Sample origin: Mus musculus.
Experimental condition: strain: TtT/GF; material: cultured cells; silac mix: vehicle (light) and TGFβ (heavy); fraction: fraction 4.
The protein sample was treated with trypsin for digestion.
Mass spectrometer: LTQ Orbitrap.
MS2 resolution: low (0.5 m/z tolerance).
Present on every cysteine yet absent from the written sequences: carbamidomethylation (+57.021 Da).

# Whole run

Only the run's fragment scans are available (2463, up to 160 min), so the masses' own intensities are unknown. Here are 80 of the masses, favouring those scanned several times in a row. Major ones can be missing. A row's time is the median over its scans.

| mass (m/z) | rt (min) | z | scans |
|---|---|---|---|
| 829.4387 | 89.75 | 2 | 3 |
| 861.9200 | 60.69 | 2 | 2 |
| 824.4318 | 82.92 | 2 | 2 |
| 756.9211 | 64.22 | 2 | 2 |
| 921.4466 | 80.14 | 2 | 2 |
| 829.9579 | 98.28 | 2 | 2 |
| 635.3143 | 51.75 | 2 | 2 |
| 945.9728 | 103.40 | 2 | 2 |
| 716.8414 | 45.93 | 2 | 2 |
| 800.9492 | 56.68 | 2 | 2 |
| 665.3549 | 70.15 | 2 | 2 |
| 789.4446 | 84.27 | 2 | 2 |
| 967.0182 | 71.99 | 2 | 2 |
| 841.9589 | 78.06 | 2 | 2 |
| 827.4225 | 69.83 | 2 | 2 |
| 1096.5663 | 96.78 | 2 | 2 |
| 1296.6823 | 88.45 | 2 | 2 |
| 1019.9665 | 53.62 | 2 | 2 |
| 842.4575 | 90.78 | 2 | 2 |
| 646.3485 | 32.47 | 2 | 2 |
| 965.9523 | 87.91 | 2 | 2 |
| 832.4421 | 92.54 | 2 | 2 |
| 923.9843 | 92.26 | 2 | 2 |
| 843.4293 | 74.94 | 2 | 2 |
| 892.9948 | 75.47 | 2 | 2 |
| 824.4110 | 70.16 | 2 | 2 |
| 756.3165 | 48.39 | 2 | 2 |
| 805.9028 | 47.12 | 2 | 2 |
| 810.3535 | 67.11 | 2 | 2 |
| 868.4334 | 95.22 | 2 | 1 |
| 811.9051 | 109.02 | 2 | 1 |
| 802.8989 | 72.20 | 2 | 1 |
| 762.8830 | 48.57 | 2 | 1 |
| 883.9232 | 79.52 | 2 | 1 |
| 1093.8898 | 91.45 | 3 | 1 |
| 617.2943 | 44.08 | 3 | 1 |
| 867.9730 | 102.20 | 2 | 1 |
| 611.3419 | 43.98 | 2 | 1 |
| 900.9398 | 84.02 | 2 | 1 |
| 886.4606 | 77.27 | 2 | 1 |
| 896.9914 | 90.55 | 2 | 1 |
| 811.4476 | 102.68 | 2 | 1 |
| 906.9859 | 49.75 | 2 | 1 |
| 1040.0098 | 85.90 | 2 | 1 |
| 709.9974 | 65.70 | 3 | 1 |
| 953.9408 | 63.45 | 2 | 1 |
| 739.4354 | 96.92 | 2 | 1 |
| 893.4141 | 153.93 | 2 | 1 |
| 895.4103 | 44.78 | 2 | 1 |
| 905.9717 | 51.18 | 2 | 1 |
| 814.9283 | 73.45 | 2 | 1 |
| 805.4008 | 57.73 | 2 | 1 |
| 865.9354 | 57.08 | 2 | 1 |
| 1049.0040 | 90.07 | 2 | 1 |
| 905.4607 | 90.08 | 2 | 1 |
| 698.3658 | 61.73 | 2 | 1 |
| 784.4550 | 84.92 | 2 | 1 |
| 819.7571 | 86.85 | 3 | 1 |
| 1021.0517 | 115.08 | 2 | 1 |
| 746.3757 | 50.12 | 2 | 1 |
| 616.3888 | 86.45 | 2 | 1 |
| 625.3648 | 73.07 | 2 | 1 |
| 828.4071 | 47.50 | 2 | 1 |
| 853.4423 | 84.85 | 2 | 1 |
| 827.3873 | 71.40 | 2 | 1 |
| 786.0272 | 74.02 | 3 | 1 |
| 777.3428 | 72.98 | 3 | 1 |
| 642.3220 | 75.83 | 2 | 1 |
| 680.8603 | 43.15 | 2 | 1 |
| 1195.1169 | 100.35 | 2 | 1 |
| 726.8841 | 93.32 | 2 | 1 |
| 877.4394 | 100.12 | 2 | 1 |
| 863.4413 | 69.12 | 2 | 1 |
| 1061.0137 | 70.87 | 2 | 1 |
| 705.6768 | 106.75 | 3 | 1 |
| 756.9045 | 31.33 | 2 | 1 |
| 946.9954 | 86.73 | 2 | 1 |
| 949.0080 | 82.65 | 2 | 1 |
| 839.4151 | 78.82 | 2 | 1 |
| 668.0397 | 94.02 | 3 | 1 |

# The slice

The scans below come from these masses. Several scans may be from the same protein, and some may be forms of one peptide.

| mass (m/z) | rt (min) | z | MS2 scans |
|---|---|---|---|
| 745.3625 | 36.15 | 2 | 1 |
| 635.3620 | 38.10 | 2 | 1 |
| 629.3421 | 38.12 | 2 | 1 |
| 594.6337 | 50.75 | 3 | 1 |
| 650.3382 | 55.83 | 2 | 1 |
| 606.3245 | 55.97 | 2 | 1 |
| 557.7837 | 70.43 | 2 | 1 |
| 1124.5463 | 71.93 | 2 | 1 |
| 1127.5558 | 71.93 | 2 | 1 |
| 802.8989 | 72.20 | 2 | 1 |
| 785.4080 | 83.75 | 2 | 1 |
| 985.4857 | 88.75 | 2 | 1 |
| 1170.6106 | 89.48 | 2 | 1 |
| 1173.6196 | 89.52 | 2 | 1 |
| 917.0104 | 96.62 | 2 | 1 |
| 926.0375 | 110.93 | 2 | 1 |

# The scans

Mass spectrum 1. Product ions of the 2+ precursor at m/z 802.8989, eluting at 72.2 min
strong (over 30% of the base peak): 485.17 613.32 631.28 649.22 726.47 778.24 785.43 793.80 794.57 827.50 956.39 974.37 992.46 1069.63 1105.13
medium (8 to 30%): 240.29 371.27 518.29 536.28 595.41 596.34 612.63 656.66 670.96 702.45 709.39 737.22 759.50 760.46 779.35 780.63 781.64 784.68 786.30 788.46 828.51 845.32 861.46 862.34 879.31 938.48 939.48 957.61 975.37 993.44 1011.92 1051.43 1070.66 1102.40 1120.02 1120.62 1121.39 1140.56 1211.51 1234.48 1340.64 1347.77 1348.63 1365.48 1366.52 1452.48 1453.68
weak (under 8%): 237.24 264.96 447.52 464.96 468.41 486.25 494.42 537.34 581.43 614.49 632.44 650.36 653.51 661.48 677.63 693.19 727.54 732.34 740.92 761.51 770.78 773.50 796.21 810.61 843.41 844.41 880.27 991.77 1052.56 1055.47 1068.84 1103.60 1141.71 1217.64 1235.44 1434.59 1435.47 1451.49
Candidate: TYEAALETIQNMSK[Label:13C(6)] (99%)
Protein: 26S proteasome non-ATPase regulatory subunit 11 (Psmd11, Q8BG32)
Peak labels:
- a2, 237.24
- y2, 240.29
- b2, 264.96
- y3, 371.27
- b4, 464.96
- y4, 485.17
- y4 isotope, 486.25
- b5-H2O, 518.29
- b5, 536.28
- b5 isotope, 537.34
- y5, 613.32
- y5 isotope, 614.49
- b6-H2O, 631.28
- b6-H2O isotope, 632.44
- b6, 649.22
- b6 isotope, 650.36
- y12 2+, 670.96
- y6-NH3, 709.39
- y6, 726.47
- y6 isotope, 727.54
- b7, 778.24
- b7 isotope, 779.35
- prec-H2O 2+, 793.80
- y7, 827.50
- y7 isotope, 828.51
- b8-H2O, 861.46
- b8-H2O isotope, 862.34
- b8, 879.31
- b8 isotope, 880.27
- y8-H2O, 938.48
- y8-NH3, 939.48
- y8, 956.39
- b9-H2O, 974.37
- b9-H2O isotope, 975.37
- b9, 992.46
- b9 isotope, 993.44
- y9-H2O, 1051.43
- y9, 1069.63
- y9 isotope, 1070.66
- b10-H2O, 1102.40
- b10, 1120.62
- y10, 1140.56
- y10 isotope, 1141.71
- y11, 1211.51
- b11-NH3, 1217.64
- b11, 1234.48
- b11 isotope, 1235.44
- y12, 1340.64
- b12, 1365.48
- b12 isotope, 1366.52
- b13-H2O, 1434.59
- b13, 1452.48
- b13 isotope, 1453.68

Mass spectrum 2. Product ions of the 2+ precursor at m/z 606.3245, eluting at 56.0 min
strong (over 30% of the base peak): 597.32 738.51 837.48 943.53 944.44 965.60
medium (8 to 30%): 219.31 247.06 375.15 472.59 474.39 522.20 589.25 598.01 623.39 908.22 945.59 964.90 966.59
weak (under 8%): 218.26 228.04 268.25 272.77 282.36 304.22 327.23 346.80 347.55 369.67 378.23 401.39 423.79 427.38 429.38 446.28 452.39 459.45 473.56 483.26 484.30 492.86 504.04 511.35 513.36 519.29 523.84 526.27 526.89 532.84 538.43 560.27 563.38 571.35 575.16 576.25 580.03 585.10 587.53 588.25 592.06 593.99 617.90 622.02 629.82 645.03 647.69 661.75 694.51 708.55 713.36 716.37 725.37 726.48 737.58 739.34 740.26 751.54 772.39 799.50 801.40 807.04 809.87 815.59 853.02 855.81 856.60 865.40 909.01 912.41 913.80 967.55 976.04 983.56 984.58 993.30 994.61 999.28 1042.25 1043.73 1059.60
Candidate: FVGAVDPIMEK[Label:13C(6)] (99%)
Protein: Argininosuccinate lyase (Asl, Q91YI0)
Peak labels:
- a2, 219.31
- b2, 247.06
- b3, 304.22
- b4, 375.15
- b5, 474.39
- y4, 526.27
- b6-H2O, 571.35
- b6, 589.25
- prec-H2O 2+, 597.32
- y5, 623.39
- y6, 738.51
- y6 isotope, 739.34
- b8, 799.50
- y7, 837.48
- y8, 908.22
- y9, 965.60
- y9 isotope, 966.59
- b10, 1059.60

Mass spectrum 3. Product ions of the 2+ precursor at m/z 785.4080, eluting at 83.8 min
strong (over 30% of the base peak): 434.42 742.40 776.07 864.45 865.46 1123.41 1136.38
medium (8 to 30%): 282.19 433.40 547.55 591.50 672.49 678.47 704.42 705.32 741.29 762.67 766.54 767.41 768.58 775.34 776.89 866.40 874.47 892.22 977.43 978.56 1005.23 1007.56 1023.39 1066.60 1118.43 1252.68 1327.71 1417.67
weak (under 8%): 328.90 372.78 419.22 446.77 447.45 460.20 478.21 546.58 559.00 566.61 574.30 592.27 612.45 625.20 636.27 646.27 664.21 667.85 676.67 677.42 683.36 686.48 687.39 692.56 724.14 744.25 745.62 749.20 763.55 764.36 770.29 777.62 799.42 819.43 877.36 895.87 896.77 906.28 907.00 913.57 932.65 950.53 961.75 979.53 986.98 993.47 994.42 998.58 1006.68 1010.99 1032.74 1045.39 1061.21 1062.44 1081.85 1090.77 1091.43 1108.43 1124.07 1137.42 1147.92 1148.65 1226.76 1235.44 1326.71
Candidate: FGLEGCEVMIPALK[Label:13C(6)] (99%)
Protein: 2-oxoglutarate dehydrogenase-like, mitochondrial (Ogdhl, E9Q7L0)
Peak labels:
- a4, 419.22
- y4, 434.42
- y5, 547.55
- a6, 636.27
- b6-H2O, 646.27
- b6, 664.21
- y6, 678.47
- b7-H2O, 775.34
- prec-H2O 2+, 776.07
- y7, 777.62
- b8-H2O, 874.47
- b8, 892.22
- b9, 1023.39
- y9, 1066.60
- b10-H2O, 1118.43
- y10, 1123.41
- b10, 1136.38
- b10 isotope, 1137.42
- y11, 1252.68
- b13, 1417.67

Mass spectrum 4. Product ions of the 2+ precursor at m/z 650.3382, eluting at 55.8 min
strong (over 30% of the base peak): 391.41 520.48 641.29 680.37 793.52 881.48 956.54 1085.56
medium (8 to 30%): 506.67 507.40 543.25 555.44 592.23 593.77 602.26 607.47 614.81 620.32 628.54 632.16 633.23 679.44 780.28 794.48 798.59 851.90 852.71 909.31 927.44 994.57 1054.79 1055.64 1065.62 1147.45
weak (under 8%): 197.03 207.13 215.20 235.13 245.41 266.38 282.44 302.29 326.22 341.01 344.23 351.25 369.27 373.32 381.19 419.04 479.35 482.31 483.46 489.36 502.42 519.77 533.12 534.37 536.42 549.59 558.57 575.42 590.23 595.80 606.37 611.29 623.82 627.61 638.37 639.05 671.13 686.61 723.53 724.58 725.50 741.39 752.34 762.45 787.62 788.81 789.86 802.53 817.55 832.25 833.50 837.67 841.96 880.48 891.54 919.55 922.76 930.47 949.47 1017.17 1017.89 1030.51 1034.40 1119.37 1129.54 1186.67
Candidate: MLGAEGGEGFVVK[Label:13C(6)] (99%)
Protein: Heterogeneous nuclear ribonucleoprotein H (Hnrnph1, O35737)
Peak labels:
- b3, 302.29
- y3, 351.25
- b4, 373.32
- b5, 502.42
- y5, 555.44
- prec-H2O 2+, 641.29
- y7-H2O, 723.53
- y8, 798.59
- b9, 802.53
- y9, 927.44
- b10, 949.47
- b11-H2O, 1030.51
- y11, 1055.64
- b12-H2O, 1129.54
- b12, 1147.45

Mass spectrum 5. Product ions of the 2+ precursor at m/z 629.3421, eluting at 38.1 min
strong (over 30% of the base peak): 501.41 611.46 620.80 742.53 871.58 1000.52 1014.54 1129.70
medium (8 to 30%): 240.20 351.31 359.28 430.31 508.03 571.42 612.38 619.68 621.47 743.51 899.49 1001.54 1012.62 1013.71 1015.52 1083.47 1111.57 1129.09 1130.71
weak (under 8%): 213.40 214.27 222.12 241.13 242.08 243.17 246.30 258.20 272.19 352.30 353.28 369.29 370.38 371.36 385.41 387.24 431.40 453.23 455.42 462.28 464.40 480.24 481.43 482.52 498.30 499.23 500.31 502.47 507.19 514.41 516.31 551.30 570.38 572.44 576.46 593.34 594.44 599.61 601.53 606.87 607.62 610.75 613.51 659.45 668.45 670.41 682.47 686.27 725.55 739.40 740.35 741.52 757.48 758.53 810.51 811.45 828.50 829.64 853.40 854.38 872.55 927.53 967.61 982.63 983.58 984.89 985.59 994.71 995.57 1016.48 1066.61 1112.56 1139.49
Candidate: KEEELQAALAR (99%)
Protein: Myosin-9 (Myh9, Q8VDD5) (or a close relative)
Peak labels:
- b2-H2O, 240.20
- y2, 246.30
- b2, 258.20
- y3 or a3, 359.28
- b3-H2O, 369.29
- b3, 387.24
- y4, 430.31
- y4 isotope, 431.40
- b4-H2O, 498.30
- y5, 501.41
- y5 isotope, 502.47
- b4, 516.31
- prec-H2O 2+, 620.80
- y7-NH3, 725.55
- b6-H2O, 739.40
- b6-NH3, 740.35
- y7, 742.53
- y7 isotope, 743.51
- b6, 757.48
- b6 isotope, 758.53
- b7-H2O, 810.51
- b7-NH3, 811.45
- b7, 828.50
- b7 isotope, 829.64
- y8, 871.58
- y8 isotope, 872.55
- b8, 899.49
- y9-H2O, 982.63
- b9-NH3, 995.57
- y9, 1000.52
- y9 isotope, 1001.54
- b9, 1012.62
- b10-NH3, 1066.61
- b10, 1083.47
- y10-H2O, 1111.57
- y10, 1129.70
- y10 isotope, 1130.71

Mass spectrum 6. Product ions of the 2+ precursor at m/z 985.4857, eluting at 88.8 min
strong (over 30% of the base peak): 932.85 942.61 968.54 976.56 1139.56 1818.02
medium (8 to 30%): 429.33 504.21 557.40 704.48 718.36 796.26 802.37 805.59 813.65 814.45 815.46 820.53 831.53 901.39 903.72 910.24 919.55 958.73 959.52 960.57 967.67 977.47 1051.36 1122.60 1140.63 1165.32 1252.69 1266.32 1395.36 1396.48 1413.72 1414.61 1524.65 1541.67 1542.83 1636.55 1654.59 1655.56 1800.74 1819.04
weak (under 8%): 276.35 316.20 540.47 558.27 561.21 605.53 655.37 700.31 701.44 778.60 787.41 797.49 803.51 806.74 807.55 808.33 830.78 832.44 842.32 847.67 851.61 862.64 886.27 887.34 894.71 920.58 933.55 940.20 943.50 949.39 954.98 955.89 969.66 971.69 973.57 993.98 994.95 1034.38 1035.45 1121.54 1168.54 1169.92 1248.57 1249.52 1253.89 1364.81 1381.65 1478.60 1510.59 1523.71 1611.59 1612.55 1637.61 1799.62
Candidate: NMLTEELYGNTFQLYK[Label:13C(6)] (99%)
Protein: Pumilio homolog 3 (Pum3, Q8BKS9)
Peak labels:
- y2, 316.20
- y3, 429.33
- y4, 557.40
- y4 isotope, 558.27
- b6-H2O, 700.31
- b6-NH3, 701.44
- y5, 704.48
- b6, 718.36
- y6-H2O, 787.41
- y6, 805.59
- y6 isotope, 806.74
- b7-NH3, 814.45
- b7-NH3 isotope, 815.46
- b7, 831.53
- b7 isotope, 832.44
- y7, 919.55
- y7 isotope, 920.58
- y8-NH3, 959.52
- y8-NH3 isotope, 960.57
- y9-H2O, 1121.54
- y9-NH3, 1122.60
- y9, 1139.56
- y9 isotope, 1140.63
- b11-H2O, 1248.57
- y10, 1252.69
- y10 isotope, 1253.89
- y11-NH3, 1364.81
- b12, 1413.72
- b12 isotope, 1414.61
- b13-H2O, 1523.71
- b13-NH3, 1524.65
- b13, 1541.67
- b13 isotope, 1542.83
- b15, 1818.02
- b15 isotope, 1819.04

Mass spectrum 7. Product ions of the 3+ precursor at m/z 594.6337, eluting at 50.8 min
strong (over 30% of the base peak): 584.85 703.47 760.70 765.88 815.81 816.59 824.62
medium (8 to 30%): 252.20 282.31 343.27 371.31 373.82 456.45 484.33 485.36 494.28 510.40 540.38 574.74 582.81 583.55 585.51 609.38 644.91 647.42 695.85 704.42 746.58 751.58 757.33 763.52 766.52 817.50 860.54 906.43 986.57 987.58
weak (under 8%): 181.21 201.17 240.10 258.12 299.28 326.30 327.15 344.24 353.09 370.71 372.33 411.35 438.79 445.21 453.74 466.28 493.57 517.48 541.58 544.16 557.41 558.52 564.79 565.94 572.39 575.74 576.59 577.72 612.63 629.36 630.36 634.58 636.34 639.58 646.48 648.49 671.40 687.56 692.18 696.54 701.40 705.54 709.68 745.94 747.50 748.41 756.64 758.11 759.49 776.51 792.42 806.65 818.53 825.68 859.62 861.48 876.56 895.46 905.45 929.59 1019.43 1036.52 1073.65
Candidate: K[Label:13C(6)]QELEEICHDLEAR[Label:13C(6)] (99%)
Protein: Myosin-9 (Myh9, Q8VDD5)
Peak labels:
- y1, 181.21
- y2, 252.20
- y6 2+, 373.82
- b7 2+, 438.79
- y7 2+, 453.74
- y4, 494.28
- y9 2+, 574.74
- y5, 609.38
- b10 2+, 644.91
- y11 2+, 695.85
- b11 2+, 701.40
- y12-H2O 2+, 751.58
- b12-NH3 2+ or b12-H2O 2+, 757.33
- y12 2+, 760.70
- b6, 763.52
- b12 2+, 765.88
- y13 2+, 824.62
- b7, 876.56
- y7, 906.43
- b8, 1036.52

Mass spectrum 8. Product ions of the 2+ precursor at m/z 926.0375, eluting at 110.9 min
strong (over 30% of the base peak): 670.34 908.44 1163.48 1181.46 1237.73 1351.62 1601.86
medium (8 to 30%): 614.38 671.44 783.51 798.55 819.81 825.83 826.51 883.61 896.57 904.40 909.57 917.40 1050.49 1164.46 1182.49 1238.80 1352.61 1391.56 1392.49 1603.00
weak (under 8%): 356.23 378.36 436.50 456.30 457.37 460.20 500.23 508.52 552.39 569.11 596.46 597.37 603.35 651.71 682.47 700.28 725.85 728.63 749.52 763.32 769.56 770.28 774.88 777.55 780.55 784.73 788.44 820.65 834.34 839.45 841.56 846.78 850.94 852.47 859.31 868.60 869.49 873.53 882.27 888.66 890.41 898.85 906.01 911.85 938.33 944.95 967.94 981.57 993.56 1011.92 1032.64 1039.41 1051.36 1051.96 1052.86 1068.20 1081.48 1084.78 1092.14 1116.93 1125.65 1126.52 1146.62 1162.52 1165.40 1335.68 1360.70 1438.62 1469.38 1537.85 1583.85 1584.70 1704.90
Candidate: TVLWNPEDLIPLPIPK[Label:13C(6)] (99%)
Protein: Zinc finger CCCH domain-containing protein 4 (Zc3h4, Q6ZPZ3)
Peak labels:
- y4, 460.20
- b4, 500.23
- b5, 614.38
- y6, 670.34
- y6 isotope, 671.44
- y7, 783.51
- y14 2+, 825.83
- y8, 896.57
- b8-NH3, 938.33
- y9-H2O, 993.56
- b9-H2O, 1050.49
- b10-H2O, 1163.48
- b10-H2O isotope, 1164.46
- b10, 1181.46
- b10 isotope, 1182.49
- y11, 1237.73
- y11 isotope, 1238.80
- y12, 1351.62
- y12 isotope, 1352.61
- b12, 1391.56
- b12 isotope, 1392.49
- y13, 1537.85
- b14-H2O, 1583.85
- b14, 1601.86
- b14 isotope, 1603.00

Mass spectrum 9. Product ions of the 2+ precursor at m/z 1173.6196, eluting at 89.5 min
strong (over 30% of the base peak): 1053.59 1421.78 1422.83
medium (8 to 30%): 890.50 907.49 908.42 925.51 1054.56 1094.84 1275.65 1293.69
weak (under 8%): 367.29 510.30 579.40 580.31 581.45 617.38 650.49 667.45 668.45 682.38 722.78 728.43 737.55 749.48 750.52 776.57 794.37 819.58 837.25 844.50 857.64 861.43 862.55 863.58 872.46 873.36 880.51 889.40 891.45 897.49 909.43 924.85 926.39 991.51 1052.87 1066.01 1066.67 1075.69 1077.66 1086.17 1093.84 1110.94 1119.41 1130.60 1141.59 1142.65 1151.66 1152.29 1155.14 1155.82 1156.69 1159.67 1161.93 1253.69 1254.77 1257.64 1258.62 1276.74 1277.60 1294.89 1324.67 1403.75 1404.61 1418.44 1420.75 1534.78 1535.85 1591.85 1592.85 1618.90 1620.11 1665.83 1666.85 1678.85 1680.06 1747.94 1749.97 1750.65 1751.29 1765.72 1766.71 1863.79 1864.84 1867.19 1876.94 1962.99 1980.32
Candidate: ASGPGLNASGIPASLPVEFTIDAR[Label:13C(6)] (99%)
Protein: Filamin-C (Flnc, Q8VHX6)
Peak labels:
- y5, 581.45
- y6, 728.43
- y7, 857.64
- b11-H2O, 907.49
- b11, 925.51
- b11 isotope, 926.39
- y9, 1053.59
- y9 isotope, 1054.56
- y21 2+, 1066.01
- y22 2+, 1094.84
- y11, 1253.69
- y11 isotope, 1254.77
- b15-H2O, 1275.65
- b15, 1293.69
- b15 isotope, 1294.89
- y13-H2O, 1403.75
- y13-H2O isotope, 1404.61
- y13, 1421.78
- y13 isotope, 1422.83
- y14, 1534.78
- y14 isotope, 1535.85
- y15, 1591.85
- y15 isotope, 1592.85
- y16, 1678.85
- y17, 1749.97

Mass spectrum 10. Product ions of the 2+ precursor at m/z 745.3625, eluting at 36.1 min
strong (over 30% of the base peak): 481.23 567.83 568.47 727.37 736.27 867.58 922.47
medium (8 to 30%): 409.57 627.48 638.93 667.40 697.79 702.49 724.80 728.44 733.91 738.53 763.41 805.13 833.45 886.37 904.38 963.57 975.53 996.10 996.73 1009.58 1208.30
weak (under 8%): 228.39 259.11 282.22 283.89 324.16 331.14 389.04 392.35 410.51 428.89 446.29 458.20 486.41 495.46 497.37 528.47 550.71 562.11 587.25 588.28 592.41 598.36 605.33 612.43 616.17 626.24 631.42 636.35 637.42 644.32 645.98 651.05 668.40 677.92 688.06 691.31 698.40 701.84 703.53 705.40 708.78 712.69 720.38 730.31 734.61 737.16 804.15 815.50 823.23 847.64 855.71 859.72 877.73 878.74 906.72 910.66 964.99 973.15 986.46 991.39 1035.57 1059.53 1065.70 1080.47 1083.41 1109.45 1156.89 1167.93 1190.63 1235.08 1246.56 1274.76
Candidate: FASTSEEAVSAQTR[Label:13C(6)] (99%)
Protein: CAP-Gly domain-containing linker protein 1 (Clip1, Q922J3)
Peak labels:
- y2, 282.22
- y3-H2O, 392.35
- y4, 481.23
- y5, 568.47
- b6-H2O, 605.33
- y12-H2O 2+, 627.48
- y6, 667.40
- y6 isotope, 668.40
- y7-H2O, 720.38
- prec-H2O 2+, 736.27
- y7, 738.53
- y8, 867.58
- b9-H2O, 904.38
- b9, 922.47
- b10-H2O, 991.39
- y9, 996.73
- b10, 1009.58
- b11, 1080.47
- b12-H2O, 1190.63

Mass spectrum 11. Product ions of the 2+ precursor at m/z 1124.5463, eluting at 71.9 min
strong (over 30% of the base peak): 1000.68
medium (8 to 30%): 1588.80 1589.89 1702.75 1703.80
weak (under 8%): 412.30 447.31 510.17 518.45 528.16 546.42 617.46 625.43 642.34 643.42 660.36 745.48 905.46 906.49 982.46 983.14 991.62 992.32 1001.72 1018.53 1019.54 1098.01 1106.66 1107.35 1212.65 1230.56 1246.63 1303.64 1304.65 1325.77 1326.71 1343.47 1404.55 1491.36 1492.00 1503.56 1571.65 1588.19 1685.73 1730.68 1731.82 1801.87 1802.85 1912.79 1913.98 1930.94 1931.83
Candidate: TFPTVNPSTGEVICQVAEGNK (99%)
Protein: Aldehyde dehydrogenase, mitochondrial (Aldh2, P47738)
Peak labels:
- b5-H2O, 528.16
- b6-H2O, 642.34
- b6, 660.36
- y8, 905.46
- y8 isotope, 906.49
- y19-H2O 2+, 991.62
- y19 2+, 1000.68
- y9, 1018.53
- y9 isotope, 1019.54
- b12-H2O, 1212.65
- b12, 1230.56
- y12, 1303.64
- y12 isotope, 1304.65
- y15, 1588.80
- y15 isotope, 1589.89
- y16, 1702.75
- y16 isotope, 1703.80
- b16, 1730.68
- b16 isotope, 1731.82
- b18, 1930.94
- b18 isotope, 1931.83

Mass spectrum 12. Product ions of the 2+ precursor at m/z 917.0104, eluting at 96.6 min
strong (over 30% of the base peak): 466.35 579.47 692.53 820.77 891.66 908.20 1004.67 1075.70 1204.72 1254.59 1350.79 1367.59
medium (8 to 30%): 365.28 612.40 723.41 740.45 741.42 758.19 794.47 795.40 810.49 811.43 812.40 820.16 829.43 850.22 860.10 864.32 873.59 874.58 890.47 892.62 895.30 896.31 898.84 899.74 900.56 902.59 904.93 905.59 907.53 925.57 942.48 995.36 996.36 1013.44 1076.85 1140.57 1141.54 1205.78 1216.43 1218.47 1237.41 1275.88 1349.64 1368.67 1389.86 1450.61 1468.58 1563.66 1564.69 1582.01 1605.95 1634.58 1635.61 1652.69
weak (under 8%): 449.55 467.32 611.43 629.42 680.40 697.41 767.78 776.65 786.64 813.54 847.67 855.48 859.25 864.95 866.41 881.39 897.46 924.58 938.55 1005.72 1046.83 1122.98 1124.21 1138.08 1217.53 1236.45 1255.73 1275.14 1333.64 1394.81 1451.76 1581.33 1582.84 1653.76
Candidate: INSENAEALAQLLTLAR[Label:13C(6)] (99%)
Protein: E3 ubiquitin-protein ligase UBR1 (Ubr1, O70481)
Peak labels:
- y3, 365.28
- y4, 466.35
- y4 isotope, 467.32
- y5, 579.47
- b6-H2O, 611.43
- y6, 692.53
- b7-NH3, 741.42
- b8-H2O, 811.43
- b8-NH3, 812.40
- b8-NH3 isotope, 813.54
- b8, 829.43
- y8-H2O, 873.59
- y8, 891.66
- y8 isotope, 892.62
- prec-H2O 2+, 908.20
- b9-H2O, 924.58
- b9, 942.48
- y9, 1004.67
- y9 isotope, 1005.72
- b10, 1013.44
- y10, 1075.70
- y10 isotope, 1076.85
- b11, 1141.54
- y11, 1204.72
- y11 isotope, 1205.78
- b12, 1254.59
- b12 isotope, 1255.73
- y12, 1275.88
- b13-H2O, 1349.64
- y13, 1389.86
- b15, 1582.01
- b15 isotope, 1582.84
- y15, 1605.95

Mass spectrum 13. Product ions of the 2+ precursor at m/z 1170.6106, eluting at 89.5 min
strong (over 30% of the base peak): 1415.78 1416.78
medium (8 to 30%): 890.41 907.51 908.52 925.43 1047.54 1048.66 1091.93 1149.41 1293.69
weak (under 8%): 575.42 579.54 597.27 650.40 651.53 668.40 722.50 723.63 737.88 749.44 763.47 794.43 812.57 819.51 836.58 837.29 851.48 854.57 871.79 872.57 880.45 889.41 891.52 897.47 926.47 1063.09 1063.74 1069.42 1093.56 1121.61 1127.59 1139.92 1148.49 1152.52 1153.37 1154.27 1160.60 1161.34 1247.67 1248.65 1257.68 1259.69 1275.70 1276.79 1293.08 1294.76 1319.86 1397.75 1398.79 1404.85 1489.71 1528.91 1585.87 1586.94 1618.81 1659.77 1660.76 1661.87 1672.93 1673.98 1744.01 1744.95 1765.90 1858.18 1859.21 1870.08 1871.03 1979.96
Against scan 9, this peptide measures about 6.02 Da lighter. Shared peaks include that scan's b11 and b15. Moved by the same mass: that scan's y6 to 722.50, y7 to 851.48, y9 to 1047.54, y11 to 1247.67, y13 to 1415.78.
Candidate: ASGPGLNASGIPASLPVEFTIDAR (99%)
Protein: Filamin-C (Flnc, Q8VHX6)
Peak labels:
- y6, 722.50
- y6 isotope, 723.63
- y7, 851.48
- y17 2+, 872.57
- b11-H2O, 907.51
- b11, 925.43
- b11 isotope, 926.47
- y9, 1047.54
- y9 isotope, 1048.66
- y21 2+, 1063.09
- y22 2+, 1091.93
- b13, 1093.56
- a14, 1152.52
- y10, 1160.60
- y11, 1247.67
- y11 isotope, 1248.65
- b15-H2O, 1275.70
- b15, 1293.69
- b15 isotope, 1294.76
- y13, 1415.78
- y13 isotope, 1416.78
- b17, 1489.71
- y14, 1528.91
- y15, 1585.87
- y15 isotope, 1586.94
- b18, 1618.81
- y16, 1672.93
- y16 isotope, 1673.98
- y17, 1744.01
- y17 isotope, 1744.95
- b19, 1765.90

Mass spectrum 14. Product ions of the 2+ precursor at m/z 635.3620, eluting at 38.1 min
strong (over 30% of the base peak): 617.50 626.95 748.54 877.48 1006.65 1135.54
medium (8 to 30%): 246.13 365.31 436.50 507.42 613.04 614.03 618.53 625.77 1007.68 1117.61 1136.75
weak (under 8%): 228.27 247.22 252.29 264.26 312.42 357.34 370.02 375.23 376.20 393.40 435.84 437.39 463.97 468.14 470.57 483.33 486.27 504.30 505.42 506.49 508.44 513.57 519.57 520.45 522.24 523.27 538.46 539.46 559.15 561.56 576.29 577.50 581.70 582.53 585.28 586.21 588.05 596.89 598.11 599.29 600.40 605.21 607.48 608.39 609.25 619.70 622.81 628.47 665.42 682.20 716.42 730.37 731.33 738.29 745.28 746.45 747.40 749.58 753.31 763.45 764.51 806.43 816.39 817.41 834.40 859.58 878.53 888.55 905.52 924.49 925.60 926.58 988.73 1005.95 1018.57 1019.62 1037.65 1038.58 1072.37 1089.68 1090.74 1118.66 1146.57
Candidate: K[Label:13C(6)]EEELQAALAR[Label:13C(6)] (99%)
Protein: Myosin-9 (Myh9, Q8VDD5) (or a close relative)
Peak labels:
- b2-H2O, 246.13
- y2, 252.29
- b2, 264.26
- y3 or a3, 365.31
- b3-H2O, 375.23
- b3, 393.40
- y4, 436.50
- y4 isotope, 437.39
- b4-H2O, 504.30
- y5, 507.42
- y5 isotope, 508.44
- b4, 522.24
- b4 isotope, 523.27
- y7, 748.54
- y7 isotope, 749.58
- b6, 763.45
- b6 isotope, 764.51
- b7-H2O, 816.39
- b7, 834.40
- y8, 877.48
- y8 isotope, 878.53
- b8-NH3, 888.55
- b8, 905.52
- y9, 1006.65
- y9 isotope, 1007.68
- b9, 1018.57
- b9 isotope, 1019.62
- b10, 1089.68
- b10 isotope, 1090.74
- y10-H2O, 1117.61
- y10, 1135.54

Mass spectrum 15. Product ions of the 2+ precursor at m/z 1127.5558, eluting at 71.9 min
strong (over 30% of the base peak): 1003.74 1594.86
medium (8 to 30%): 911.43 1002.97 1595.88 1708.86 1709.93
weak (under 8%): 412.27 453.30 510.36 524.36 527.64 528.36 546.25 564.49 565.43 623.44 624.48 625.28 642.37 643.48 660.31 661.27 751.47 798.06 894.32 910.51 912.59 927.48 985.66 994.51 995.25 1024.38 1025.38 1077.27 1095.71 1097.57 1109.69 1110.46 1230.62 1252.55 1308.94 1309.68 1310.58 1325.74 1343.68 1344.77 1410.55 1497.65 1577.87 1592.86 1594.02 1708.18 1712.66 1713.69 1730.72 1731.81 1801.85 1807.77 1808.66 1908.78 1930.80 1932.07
Compared with scan 11, this peptide measures about 6.02 Da heavier. Recurring here: scan 11's b6, b12, b16 and b18. Shifted by that mass: scan 11's y8 to 911.43, y9 to 1024.38, y12 to 1309.68, y15 to 1594.86, y16 to 1708.86.
Candidate: TFPTVNPSTGEVICQVAEGNK[Label:13C(6)] (99%)
Protein: Aldehyde dehydrogenase, mitochondrial (Aldh2, P47738)
Peak labels:
- y5, 524.36
- b5-H2O, 528.36
- b6-H2O, 642.37
- b6, 660.31
- b6 isotope, 661.27
- y15 2+, 798.06
- y8, 911.43
- y8 isotope, 912.59
- y19 2+, 1003.74
- y9, 1024.38
- y9 isotope, 1025.38
- b12, 1230.62
- y12, 1309.68
- y12 isotope, 1310.58
- b13-H2O, 1325.74
- b13, 1343.68
- b13 isotope, 1344.77
- y13, 1410.55
- y14, 1497.65
- y15, 1594.86
- y15 isotope, 1595.88
- y16, 1708.86
- y16 isotope, 1709.93
- b16, 1730.72
- b16 isotope, 1731.81
- b18, 1930.80

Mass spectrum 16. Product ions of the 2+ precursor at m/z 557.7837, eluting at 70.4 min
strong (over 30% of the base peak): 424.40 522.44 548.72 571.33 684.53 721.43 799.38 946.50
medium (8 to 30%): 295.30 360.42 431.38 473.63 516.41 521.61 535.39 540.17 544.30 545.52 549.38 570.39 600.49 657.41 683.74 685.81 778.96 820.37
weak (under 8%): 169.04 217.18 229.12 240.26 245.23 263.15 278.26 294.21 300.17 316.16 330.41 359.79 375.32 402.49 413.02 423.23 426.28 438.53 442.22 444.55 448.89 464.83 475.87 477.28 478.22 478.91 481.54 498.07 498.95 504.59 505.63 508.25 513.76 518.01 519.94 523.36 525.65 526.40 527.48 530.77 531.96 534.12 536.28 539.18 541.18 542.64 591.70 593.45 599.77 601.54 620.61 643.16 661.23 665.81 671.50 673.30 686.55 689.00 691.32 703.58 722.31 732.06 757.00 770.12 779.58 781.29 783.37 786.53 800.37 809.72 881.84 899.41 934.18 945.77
Candidate: APFDLFENR[Label:13C(6)] (99%)
Protein: Heat shock protein HSP 90-alpha (Hsp90aa1, P07901)
Peak labels:
- b2, 169.04
- y2, 295.30
- b3, 316.16
- y3, 424.40
- b4, 431.38
- y7 2+, 473.63
- a5, 516.41
- y8 2+, 522.44
- b5, 544.30
- prec-H2O 2+, 548.72
- y4, 571.33
- b6-H2O, 673.30
- y5, 684.53
- b6, 691.32
- y6, 799.38
- y6 isotope, 800.37
- b7, 820.37
- y7, 946.50

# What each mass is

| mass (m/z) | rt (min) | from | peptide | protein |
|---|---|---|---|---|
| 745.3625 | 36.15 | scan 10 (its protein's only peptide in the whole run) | FASTSEEAVSAQTR[Label:13C(6)] | Clip1 (rests on one peptide) |
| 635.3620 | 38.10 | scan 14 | K[Label:13C(6)]EEELQAALAR[Label:13C(6)] | Myh9 (or a close relative) |
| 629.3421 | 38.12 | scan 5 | KEEELQAALAR | Myh9 (or a close relative) |
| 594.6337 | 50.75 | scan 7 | K[Label:13C(6)]QELEEICHDLEAR[Label:13C(6)] | Myh9 |
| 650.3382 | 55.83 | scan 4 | MLGAEGGEGFVVK[Label:13C(6)] | Hnrnph1 |
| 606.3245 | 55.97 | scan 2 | FVGAVDPIMEK[Label:13C(6)] | Asl |
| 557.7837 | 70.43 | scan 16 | APFDLFENR[Label:13C(6)] | Hsp90aa1 |
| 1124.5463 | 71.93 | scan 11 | TFPTVNPSTGEVICQVAEGNK | Aldh2 |
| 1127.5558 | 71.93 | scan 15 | TFPTVNPSTGEVICQVAEGNK[Label:13C(6)] | Aldh2 |
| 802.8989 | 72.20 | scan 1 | TYEAALETIQNMSK[Label:13C(6)] | Psmd11 |
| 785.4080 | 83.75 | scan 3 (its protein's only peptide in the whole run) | FGLEGCEVMIPALK[Label:13C(6)] | Ogdhl (rests on one peptide) |
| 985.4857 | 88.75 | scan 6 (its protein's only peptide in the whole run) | NMLTEELYGNTFQLYK[Label:13C(6)] | Pum3 (rests on one peptide) |
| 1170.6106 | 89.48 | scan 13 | ASGPGLNASGIPASLPVEFTIDAR | Flnc |
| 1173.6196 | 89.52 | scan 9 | ASGPGLNASGIPASLPVEFTIDAR[Label:13C(6)] | Flnc |
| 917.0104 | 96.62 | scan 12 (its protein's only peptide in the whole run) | INSENAEALAQLLTLAR[Label:13C(6)] | Ubr1 (rests on one peptide) |
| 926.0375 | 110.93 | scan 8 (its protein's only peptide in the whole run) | TVLWNPEDLIPLPIPK[Label:13C(6)] | Zc3h4 (rests on one peptide) |

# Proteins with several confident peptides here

- Scans 5, 7 and 14: 2 peptides of Myosin-9 (Myh9, Q8VDD5). These scans cover residues 910-923 and 1081-1091 of its 1960 residues. 1 of the peptides could also come from a close relative.